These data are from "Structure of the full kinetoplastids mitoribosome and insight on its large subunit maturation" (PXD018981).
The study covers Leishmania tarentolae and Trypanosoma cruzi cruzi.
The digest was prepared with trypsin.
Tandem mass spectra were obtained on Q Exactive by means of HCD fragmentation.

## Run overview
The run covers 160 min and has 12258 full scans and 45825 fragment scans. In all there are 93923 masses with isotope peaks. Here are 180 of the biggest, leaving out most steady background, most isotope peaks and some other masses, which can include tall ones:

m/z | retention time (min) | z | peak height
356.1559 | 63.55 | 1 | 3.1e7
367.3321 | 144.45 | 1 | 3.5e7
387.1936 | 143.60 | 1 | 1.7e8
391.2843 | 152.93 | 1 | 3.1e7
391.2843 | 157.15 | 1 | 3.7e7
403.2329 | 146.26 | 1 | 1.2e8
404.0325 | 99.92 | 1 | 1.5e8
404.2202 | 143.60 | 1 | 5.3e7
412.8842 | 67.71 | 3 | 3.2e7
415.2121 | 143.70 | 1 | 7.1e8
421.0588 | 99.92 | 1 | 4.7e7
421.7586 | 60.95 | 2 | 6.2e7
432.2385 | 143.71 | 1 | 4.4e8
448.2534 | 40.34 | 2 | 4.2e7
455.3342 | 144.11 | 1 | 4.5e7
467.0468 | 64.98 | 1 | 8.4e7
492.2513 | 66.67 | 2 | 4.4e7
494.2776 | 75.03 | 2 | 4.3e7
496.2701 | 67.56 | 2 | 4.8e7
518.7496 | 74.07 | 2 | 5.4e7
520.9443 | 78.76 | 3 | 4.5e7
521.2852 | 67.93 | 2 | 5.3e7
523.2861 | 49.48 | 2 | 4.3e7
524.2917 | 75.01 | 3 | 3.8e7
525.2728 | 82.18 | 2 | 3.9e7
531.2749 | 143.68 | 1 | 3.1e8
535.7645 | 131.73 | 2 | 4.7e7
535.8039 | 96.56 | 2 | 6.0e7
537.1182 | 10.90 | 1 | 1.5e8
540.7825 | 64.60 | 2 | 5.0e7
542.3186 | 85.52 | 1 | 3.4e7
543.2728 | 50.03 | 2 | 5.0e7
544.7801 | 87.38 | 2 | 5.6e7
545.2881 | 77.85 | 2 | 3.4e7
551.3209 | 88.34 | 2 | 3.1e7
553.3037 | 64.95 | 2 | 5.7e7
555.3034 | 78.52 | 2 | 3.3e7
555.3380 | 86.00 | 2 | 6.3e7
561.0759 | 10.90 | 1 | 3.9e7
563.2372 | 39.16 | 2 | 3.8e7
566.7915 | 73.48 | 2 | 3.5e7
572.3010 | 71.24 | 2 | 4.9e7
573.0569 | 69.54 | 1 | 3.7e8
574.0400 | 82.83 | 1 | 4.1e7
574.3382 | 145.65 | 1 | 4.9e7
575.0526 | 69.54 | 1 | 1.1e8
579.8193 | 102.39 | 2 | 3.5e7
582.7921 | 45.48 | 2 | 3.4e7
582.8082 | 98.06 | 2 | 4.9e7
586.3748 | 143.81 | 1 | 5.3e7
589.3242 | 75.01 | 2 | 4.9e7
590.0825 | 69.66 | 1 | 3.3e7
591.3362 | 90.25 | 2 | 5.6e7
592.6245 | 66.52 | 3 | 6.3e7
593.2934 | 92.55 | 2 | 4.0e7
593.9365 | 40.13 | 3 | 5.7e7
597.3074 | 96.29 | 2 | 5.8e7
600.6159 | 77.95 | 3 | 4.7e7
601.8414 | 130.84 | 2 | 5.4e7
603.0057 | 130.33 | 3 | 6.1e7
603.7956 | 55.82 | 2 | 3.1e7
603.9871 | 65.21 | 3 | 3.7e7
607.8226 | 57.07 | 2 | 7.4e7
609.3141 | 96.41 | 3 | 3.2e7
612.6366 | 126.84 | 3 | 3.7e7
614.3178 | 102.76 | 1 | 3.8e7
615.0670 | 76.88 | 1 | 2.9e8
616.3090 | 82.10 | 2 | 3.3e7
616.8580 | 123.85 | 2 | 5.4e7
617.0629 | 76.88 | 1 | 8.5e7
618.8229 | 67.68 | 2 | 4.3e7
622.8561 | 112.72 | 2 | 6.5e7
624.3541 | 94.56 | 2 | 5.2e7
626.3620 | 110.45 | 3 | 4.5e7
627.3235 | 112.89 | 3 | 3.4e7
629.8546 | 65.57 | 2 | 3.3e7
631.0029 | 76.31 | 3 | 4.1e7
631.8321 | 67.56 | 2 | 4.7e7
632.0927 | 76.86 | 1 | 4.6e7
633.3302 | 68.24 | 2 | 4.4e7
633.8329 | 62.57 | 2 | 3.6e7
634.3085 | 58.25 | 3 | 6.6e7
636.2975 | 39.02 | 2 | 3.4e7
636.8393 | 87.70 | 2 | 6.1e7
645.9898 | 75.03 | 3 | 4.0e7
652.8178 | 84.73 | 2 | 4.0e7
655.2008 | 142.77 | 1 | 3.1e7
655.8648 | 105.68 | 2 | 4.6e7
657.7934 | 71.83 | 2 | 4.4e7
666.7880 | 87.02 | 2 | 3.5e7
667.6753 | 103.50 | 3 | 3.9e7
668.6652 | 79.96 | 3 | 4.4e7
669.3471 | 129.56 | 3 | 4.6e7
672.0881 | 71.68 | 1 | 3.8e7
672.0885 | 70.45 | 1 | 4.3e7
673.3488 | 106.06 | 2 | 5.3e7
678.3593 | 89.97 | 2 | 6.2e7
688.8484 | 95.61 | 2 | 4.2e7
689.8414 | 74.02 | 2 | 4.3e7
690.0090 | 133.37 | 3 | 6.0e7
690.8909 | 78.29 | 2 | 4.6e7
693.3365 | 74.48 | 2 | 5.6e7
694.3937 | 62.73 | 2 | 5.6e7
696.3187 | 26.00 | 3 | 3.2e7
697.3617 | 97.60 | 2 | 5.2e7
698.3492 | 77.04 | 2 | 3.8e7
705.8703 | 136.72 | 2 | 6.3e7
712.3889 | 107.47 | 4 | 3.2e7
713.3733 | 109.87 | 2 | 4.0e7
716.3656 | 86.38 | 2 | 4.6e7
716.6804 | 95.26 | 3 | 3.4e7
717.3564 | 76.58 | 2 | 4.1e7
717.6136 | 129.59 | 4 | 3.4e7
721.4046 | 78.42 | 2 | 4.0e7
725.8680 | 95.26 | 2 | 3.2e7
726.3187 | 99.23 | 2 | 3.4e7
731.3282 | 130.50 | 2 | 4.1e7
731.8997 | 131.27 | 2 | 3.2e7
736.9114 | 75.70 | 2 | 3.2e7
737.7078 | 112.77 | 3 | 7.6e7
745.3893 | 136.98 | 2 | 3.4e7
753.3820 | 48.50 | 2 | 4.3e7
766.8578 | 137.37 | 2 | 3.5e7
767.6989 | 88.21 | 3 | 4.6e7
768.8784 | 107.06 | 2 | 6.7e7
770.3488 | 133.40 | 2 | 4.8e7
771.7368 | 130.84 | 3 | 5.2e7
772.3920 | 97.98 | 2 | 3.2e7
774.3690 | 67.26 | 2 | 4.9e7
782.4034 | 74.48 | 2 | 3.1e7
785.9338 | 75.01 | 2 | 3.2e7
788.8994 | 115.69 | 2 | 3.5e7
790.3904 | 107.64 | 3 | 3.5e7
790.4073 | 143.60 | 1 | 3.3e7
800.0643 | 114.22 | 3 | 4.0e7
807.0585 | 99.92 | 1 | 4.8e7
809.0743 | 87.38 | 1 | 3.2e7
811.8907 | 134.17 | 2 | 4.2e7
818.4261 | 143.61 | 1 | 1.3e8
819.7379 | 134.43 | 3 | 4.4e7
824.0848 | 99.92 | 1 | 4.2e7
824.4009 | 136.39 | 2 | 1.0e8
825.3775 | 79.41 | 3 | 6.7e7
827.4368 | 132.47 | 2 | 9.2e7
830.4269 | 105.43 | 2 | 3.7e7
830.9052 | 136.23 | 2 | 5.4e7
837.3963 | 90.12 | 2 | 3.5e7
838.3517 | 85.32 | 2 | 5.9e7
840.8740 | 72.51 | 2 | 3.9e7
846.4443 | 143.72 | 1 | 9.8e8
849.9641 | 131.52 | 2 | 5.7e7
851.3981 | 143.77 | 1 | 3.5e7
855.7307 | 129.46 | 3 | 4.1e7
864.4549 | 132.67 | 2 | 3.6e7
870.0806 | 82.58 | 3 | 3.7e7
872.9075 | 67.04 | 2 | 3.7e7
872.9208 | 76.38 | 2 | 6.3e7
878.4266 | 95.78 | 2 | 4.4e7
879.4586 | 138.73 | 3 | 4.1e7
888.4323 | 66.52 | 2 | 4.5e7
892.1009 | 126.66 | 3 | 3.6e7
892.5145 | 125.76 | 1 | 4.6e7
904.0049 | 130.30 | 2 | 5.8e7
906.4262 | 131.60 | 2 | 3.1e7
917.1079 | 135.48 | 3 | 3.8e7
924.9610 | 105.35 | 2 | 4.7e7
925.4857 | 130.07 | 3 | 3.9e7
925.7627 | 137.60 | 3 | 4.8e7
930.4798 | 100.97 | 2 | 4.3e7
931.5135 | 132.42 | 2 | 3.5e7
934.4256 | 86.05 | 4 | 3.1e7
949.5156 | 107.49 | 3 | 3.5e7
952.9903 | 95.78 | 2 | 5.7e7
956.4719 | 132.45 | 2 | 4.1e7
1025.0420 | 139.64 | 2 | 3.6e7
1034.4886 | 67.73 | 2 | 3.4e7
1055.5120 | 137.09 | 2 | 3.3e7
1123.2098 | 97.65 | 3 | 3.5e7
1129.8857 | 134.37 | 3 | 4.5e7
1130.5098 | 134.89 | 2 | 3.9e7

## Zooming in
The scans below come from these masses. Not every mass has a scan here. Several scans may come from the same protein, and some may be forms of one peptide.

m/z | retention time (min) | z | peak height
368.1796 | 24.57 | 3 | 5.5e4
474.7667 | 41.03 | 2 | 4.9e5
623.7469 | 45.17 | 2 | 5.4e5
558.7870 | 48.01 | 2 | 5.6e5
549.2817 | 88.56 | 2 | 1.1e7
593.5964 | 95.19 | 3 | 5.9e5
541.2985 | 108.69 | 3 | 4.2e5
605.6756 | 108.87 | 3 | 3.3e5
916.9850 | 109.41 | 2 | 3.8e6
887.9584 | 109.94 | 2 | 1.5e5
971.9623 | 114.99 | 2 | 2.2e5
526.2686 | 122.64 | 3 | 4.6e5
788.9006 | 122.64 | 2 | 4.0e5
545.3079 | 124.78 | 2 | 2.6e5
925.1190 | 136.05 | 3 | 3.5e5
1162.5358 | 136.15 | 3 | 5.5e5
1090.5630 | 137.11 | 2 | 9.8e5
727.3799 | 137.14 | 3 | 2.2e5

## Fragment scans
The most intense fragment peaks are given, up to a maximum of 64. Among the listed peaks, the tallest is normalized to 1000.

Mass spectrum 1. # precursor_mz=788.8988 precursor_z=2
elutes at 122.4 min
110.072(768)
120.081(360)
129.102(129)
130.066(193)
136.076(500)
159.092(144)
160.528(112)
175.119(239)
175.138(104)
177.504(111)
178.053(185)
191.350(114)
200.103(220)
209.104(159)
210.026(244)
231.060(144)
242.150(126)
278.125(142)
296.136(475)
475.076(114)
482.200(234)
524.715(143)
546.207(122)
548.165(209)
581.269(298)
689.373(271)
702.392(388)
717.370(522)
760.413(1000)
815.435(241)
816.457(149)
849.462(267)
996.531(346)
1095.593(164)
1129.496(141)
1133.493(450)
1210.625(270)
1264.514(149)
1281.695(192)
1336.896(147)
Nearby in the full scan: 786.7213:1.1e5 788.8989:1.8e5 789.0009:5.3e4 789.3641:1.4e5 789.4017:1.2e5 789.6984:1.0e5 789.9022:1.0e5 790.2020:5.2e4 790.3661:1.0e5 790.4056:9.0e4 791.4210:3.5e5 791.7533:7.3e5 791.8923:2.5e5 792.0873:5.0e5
Peptide: TGHADVFFPFPSVR (99%)
Labelled peaks: [(110.07, "immonium H"), (120.08, "immonium F"), (175.12, "y1"), (278.13, "b3-H2O"), (296.14, "b3"), (482.20, "b5"), (581.27, "b6"), (702.39, "y6"), (849.46, "y7"), (996.53, "y8"), (1095.59, "y9"), (1210.63, "y10")]

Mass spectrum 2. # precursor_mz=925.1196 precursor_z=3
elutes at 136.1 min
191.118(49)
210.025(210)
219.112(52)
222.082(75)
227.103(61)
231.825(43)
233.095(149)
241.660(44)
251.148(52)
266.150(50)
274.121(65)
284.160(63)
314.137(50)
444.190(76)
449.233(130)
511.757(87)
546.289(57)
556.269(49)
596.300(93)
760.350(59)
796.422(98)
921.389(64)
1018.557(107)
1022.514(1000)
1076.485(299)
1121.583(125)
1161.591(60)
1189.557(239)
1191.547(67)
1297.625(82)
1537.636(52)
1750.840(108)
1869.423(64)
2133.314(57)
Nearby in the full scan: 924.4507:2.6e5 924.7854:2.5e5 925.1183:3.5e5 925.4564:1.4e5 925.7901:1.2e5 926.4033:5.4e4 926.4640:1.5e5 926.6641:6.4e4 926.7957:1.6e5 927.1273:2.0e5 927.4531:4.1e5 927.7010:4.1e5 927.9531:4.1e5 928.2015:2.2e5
Peptide: FAWDREDGVLC(cam)TSLVPESLFSNTK as its M+2 isotope (90%)
Labelled peaks: [(191.12, "a2"), (219.11, "b2"), (227.10, "internal-PE"), (274.12, "internal-LC(cam)"), (449.23, "y4"), (511.76, "y9^2"), (596.30, "y5"), (796.42, "y7"), (1022.51, "y9"), (1076.49, "b9"), (1121.58, "y10"), (1189.56, "b10")]

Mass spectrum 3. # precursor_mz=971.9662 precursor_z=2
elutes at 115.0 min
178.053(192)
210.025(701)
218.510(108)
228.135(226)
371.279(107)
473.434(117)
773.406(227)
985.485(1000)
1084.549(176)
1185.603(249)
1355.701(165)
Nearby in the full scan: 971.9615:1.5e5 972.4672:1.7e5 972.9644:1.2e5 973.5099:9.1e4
Peptide: AGQNGC(cam)GLTVPDGGWGQRL (90%)
Labelled peaks: [(773.41, "y7"), (985.49, "y9"), (1084.55, "y10"), (1185.60, "y11"), (1355.70, "y13")]

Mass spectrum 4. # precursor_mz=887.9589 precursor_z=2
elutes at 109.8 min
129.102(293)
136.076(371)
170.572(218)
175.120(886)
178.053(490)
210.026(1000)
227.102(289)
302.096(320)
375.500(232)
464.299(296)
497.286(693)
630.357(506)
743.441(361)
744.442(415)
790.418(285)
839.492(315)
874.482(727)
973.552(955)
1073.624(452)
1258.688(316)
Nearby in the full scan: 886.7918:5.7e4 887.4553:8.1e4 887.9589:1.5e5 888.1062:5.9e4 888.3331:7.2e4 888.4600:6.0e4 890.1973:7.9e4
Peptide: ISAEDGEVVMITGTPVR as its M+1 isotope (90%)
Labelled peaks: [(175.12, "y1"), (630.36, "y6"), (743.44, "y7"), (744.44, "y7+i"), (874.48, "y8"), (973.55, "y9"), (1258.69, "y12")]

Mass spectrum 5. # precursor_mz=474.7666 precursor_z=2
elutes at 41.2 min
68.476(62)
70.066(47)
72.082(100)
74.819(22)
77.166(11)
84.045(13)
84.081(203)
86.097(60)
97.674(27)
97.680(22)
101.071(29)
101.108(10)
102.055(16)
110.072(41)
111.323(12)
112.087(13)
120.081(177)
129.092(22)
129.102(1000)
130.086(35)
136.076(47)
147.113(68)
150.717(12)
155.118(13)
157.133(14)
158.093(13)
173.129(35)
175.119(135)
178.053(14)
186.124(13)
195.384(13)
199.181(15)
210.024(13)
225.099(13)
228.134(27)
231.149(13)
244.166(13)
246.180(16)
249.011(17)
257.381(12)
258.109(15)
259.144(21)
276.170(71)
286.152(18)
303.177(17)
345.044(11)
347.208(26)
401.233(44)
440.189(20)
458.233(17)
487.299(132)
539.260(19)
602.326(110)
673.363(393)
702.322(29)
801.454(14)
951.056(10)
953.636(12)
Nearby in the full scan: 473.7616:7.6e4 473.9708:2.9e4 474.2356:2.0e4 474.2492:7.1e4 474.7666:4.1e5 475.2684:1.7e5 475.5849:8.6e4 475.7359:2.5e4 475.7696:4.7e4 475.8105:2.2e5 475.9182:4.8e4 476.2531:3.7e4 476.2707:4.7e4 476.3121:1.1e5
Peptide: FKADALQR (99%)
Labelled peaks: [(84.05, "immonium Q-NH3"), (84.08, "immonium K-NH3"), (86.10, "immonium L/I"), (101.07, "immonium Q"), (101.11, "immonium K"), (112.09, "immonium R-NH3"), (120.08, "immonium F"), (158.09, "y1-NH3"), (175.12, "y1"), (258.11, "internal-ADA"), (259.14, "b2-NH3"), (276.17, "b2"), (286.15, "y2-NH3"), (303.18, "y2"), (347.21, "b3"), (401.23, "y7^2"), (487.30, "y4"), (602.33, "y5"), (673.36, "y6"), (801.45, "y7")]

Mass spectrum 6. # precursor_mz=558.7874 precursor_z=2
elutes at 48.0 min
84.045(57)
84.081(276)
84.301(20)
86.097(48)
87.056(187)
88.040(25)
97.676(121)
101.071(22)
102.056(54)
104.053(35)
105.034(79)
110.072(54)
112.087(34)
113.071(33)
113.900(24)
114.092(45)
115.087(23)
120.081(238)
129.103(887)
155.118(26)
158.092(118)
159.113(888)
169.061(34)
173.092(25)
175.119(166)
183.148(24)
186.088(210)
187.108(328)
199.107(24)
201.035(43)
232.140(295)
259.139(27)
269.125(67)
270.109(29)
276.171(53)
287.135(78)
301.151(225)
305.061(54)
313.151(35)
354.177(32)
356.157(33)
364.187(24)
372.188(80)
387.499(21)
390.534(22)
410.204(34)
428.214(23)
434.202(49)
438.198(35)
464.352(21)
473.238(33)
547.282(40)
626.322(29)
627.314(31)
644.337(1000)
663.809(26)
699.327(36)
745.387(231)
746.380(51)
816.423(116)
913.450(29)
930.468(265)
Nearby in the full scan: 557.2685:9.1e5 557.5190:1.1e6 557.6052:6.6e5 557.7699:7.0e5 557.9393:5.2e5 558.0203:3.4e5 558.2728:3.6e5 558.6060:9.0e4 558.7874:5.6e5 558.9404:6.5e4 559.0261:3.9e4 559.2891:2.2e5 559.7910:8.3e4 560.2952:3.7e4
Peptide: SVNATPLSDGR (99%)
Labelled peaks: [(86.10, "immonium L/I"), (87.06, "immonium N"), (88.04, "immonium D"), (112.09, "immonium R-NH3"), (158.09, "y1-NH3"), (159.11, "a2"), (173.09, "internal-AT"), (175.12, "y1"), (186.09, "internal-NA"), (187.11, "b2"), (199.11, "internal-TP"), (232.14, "y2"), (269.13, "internal-NAT-H2O"), (287.14, "internal-NAT"), (301.15, "b3"), (354.18, "b4-H2O"), (364.19, "y7-H2O^2"), (372.19, "b4"), (434.20, "y4"), (473.24, "b5"), (547.28, "y5"), (626.32, "y6-H2O"), (627.31, "y6-NH3"), (644.34, "y6"), (745.39, "y7"), (816.42, "y8"), (930.47, "y9")]

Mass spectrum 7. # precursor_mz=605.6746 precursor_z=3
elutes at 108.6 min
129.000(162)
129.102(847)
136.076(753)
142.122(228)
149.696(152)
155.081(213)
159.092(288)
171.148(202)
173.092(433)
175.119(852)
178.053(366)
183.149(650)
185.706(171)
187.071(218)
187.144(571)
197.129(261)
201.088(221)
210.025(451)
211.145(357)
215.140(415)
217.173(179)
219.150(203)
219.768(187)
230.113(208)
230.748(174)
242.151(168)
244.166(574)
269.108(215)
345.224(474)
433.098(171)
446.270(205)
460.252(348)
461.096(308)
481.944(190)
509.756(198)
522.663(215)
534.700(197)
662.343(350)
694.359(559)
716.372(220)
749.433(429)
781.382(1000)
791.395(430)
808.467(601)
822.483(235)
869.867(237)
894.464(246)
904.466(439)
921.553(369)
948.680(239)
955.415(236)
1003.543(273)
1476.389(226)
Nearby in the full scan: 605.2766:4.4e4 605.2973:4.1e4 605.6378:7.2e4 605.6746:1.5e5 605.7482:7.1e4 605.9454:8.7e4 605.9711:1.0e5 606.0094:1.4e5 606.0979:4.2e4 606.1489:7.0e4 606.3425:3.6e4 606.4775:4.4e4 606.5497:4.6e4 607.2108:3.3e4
Peptide: LPITRPSGVISSFDAVR (99%)
Labelled peaks: [(175.12, "y1"), (183.15, "a2"), (211.15, "b2"), (345.22, "y3"), (460.25, "y4"), (694.36, "y6"), (781.38, "y7"), (822.48, "b8"), (894.46, "y8"), (921.55, "b9")]
Looks chimeric with: EALETMHVLESESLAR (3+, m/z 605.64): b2 201.09, y4 446.27, y6 662.34, y7 791.40, y9 1003.54

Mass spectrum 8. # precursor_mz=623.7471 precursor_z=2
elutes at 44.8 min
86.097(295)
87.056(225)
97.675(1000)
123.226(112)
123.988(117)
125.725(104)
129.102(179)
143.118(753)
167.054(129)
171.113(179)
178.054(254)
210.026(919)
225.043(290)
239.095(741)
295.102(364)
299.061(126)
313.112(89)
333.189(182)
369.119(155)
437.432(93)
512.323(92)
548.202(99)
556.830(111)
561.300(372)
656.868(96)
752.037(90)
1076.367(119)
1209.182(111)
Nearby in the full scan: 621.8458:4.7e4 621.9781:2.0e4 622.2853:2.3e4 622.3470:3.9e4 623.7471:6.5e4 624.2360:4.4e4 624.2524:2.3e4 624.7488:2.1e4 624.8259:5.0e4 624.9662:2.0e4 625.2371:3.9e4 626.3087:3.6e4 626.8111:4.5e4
Peptide: none found

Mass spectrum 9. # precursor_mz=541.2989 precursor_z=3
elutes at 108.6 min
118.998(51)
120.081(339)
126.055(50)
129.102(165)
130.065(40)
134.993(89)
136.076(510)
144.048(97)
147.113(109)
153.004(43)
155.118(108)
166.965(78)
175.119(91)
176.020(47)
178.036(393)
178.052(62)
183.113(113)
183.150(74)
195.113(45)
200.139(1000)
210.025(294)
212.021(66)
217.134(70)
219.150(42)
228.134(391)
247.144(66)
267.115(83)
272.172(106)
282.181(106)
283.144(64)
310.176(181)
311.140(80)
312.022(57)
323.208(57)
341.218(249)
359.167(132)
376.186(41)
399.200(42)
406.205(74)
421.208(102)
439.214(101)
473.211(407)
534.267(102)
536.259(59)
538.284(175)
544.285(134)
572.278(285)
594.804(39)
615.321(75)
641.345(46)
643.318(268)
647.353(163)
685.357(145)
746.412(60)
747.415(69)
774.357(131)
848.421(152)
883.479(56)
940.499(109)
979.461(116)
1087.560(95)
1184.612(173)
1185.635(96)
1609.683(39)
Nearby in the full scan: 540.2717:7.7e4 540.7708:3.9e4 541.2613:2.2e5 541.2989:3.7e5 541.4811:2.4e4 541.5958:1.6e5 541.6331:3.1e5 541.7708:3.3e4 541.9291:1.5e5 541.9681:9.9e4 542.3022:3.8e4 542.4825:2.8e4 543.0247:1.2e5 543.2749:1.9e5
Peptide: NLLPPFGHVLQGSSR (99%)
Labelled peaks: [(120.08, "immonium F"), (175.12, "y1"), (200.14, "a2"), (228.13, "b2"), (323.21, "b3-H2O"), (341.22, "b3"), (399.20, "internal-PPFG"), (406.21, "y4"), (534.27, "y5"), (536.26, "internal-PPFGH"), (544.29, "y10^2"), (641.35, "y12^2"), (647.35, "y6"), (746.41, "y7"), (883.48, "y8"), (940.50, "y9"), (1087.56, "y10"), (1184.61, "y11")]
Looks chimeric with: RSDNVAMYFVEYK (3+, m/z 541.26): y1 147.11, y2 310.18, b3 359.17, b4 473.21, y4 538.28, b5 572.28, b6 643.32, y5 685.36, b7 774.36, y6 848.42, y7 979.46

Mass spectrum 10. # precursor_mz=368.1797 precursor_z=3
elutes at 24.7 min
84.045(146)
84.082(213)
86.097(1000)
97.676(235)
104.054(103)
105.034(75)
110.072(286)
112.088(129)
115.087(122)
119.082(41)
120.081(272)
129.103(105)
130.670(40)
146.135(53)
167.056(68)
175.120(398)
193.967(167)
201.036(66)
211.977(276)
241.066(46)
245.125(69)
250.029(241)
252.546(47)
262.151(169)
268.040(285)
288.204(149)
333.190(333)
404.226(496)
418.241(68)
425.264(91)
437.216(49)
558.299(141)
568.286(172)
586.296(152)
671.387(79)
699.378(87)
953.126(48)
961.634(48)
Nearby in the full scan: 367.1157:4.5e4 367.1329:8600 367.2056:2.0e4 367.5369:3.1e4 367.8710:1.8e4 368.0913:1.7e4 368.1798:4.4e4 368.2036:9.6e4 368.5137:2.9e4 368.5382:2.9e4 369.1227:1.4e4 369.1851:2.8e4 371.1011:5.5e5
Peptide: unknown

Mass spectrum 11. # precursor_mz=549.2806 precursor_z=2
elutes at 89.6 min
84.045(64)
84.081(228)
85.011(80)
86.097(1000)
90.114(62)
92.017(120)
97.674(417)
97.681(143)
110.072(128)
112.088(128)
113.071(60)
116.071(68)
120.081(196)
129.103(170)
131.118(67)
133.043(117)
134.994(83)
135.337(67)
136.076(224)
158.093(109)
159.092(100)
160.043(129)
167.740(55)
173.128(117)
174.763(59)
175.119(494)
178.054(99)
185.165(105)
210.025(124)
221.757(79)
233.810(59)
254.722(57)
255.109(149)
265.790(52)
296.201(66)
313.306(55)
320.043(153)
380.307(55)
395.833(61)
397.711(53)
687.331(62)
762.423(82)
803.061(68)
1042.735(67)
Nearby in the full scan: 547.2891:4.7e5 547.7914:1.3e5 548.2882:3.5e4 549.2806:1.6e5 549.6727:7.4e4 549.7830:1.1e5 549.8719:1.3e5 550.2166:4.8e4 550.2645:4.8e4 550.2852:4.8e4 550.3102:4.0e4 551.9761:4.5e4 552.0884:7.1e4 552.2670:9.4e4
Peptide: no peptide assigned

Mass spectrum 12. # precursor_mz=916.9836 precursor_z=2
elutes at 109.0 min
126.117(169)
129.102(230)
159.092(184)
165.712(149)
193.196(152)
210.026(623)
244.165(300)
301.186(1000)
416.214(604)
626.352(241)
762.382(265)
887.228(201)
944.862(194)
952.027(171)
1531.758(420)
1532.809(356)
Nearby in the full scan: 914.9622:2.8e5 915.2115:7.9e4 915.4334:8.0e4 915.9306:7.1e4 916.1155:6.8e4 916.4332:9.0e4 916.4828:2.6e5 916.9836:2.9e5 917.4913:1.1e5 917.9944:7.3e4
Peptide: not identified

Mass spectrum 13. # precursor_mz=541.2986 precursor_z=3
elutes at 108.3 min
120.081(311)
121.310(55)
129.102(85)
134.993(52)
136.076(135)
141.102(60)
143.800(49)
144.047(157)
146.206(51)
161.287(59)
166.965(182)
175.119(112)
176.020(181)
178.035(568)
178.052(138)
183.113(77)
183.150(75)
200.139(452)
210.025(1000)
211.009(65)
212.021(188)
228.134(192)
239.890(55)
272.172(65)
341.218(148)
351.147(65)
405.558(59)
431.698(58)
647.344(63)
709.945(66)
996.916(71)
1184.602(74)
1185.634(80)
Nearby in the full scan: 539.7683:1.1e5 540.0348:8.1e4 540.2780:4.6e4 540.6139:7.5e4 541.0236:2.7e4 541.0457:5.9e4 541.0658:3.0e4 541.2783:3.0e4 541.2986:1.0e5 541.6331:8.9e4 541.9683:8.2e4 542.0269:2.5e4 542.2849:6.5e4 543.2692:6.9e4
The same precursor as scan 9 and at about the same time. Recurring here: scan 9's b2, b3, y1 and y6.
Peptide: NLLPPFGHVLQGSSR (90%)
Labelled peaks: [(120.08, "immonium F"), (175.12, "y1"), (200.14, "a2"), (228.13, "b2"), (341.22, "b3"), (647.34, "y6")]

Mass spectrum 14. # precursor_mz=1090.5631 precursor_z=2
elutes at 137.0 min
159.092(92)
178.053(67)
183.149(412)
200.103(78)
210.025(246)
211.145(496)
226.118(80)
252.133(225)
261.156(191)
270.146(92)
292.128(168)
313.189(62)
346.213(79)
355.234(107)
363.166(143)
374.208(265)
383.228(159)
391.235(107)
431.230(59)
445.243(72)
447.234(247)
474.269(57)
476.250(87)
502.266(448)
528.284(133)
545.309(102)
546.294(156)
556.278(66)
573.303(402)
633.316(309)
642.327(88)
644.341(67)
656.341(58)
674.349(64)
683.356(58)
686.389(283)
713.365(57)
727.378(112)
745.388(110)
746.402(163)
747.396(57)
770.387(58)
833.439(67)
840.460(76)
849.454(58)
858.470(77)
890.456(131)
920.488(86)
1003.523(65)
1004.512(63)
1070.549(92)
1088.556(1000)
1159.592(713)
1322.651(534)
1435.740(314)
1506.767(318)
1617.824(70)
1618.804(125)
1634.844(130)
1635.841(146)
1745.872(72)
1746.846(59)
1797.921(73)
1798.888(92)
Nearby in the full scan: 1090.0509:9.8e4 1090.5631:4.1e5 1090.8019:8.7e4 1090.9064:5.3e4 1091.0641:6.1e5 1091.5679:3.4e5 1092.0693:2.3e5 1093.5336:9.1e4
Peptide: ATPLYQALYAPTGSLWWNK (99%)
Labelled peaks: [(159.09, "immonium W"), (183.15, "internal-PL-CO"), (200.10, "internal-QA"), (211.15, "internal-PL"), (252.13, "b3-H2O"), (261.16, "y2"), (270.15, "b3"), (292.13, "internal-YQ"), (313.19, "internal-QAL"), (355.23, "a4"), (363.17, "internal-YQA"), (374.21, "internal-PLY"), (383.23, "b4"), (445.24, "internal-LYAP"), (447.23, "y3"), (476.25, "internal-LYQA"), (502.27, "internal-PLYQ"), (528.28, "b5-H2O"), (546.29, "b5"), (573.30, "internal-PLYQA"), (633.32, "y4"), (642.33, "internal-PTGSLW"), (656.34, "b6-H2O"), (674.35, "b6"), (686.39, "internal-PLYQAL"), (727.38, "b7-H2O"), (745.39, "b7"), (746.40, "y5"), (833.44, "y6"), (840.46, "b8-H2O"), (858.47, "b8"), (890.46, "y7"), (1003.52, "b9-H2O"), (1004.51, "y17^2"), (1070.55, "y9-H2O"), (1088.56, "y9"), (1159.59, "y10"), (1322.65, "y11"), (1435.74, "y12"), (1506.77, "y13"), (1617.82, "y14-NH3"), (1634.84, "y14"), (1635.84, "y14+i"), (1797.92, "y15")]

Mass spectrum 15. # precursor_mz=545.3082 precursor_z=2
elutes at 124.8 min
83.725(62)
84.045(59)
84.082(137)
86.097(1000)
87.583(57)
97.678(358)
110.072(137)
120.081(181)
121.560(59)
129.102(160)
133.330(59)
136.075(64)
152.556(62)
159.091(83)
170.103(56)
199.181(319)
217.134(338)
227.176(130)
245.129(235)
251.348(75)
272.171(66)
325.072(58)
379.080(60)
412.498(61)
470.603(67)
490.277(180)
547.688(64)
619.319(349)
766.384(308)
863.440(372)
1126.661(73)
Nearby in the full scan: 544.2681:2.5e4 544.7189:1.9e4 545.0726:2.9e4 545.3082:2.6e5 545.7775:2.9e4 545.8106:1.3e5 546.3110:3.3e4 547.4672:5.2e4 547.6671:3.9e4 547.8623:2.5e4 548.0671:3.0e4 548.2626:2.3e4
Peptide: LLPFEAFPR (99%)
Labelled peaks: [(84.05, "immonium E-H2O"), (86.10, "immonium L/I"), (120.08, "immonium F"), (199.18, "a2"), (217.13, "internal-PF-CO"), (227.18, "b2"), (245.13, "internal-PF"), (272.17, "y2"), (490.28, "y4"), (619.32, "y5"), (766.38, "y6"), (863.44, "y7")]

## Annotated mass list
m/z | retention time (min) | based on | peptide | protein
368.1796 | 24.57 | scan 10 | unknown | -
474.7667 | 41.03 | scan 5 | FKADALQR | Uncharacterized protein (A0A640KYY4)
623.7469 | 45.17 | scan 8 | unknown | -
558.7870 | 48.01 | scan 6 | SVNATPLSDGR | Uncharacterized protein (A0A640KYY4)
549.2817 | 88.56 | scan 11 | unknown | -
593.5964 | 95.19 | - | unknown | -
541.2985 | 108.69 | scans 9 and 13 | NLLPPFGHVLQGSSR | Uncharacterized protein (A0A640KYY4)
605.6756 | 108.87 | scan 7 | LPITRPSGVISSFDAVR | Uncharacterized protein (A0A640KHN8)
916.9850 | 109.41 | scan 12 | unknown | -
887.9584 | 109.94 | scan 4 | ISAEDGEVVMITGTPVR as its M+1 isotope | Uncharacterized protein (A0A640KHN8)
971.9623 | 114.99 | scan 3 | AGQNGC(cam)GLTVPDGGWGQRL | Uncharacterized protein (A0A640KYY4)
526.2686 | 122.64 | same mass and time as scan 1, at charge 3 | TGHADVFFPFPSVR | Uncharacterized protein (A0A640KYY4)
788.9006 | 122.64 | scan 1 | TGHADVFFPFPSVR | Uncharacterized protein (A0A640KYY4)
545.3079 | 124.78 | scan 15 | LLPFEAFPR | Uncharacterized protein (A0A640KHN8)
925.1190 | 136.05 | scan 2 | FAWDREDGVLC(cam)TSLVPESLFSNTK as its M+2 isotope | Uncharacterized protein (A0A640KHN8)
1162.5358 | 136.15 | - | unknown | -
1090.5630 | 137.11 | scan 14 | ATPLYQALYAPTGSLWWNK | Uncharacterized protein (A0A640KYY4)
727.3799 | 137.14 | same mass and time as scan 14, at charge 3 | ATPLYQALYAPTGSLWWNK | Uncharacterized protein (A0A640KYY4)

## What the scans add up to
- Scans 1, 3, 5, 6, 9, 13 and 14: 6 peptides of Uncharacterized protein (LtaPh_3522700, A0A640KYY4). These scans cover residues 64-78, 319-332, 353-371, 374-381 and 479-508 of its 521 residues.
- Scans 2, 4, 7 and 15: 4 peptides of Uncharacterized protein (LtaPh_2514000, A0A640KHN8). These scans cover residues 71-87, 141-164, 204-220 and 644-652 of its 964 residues.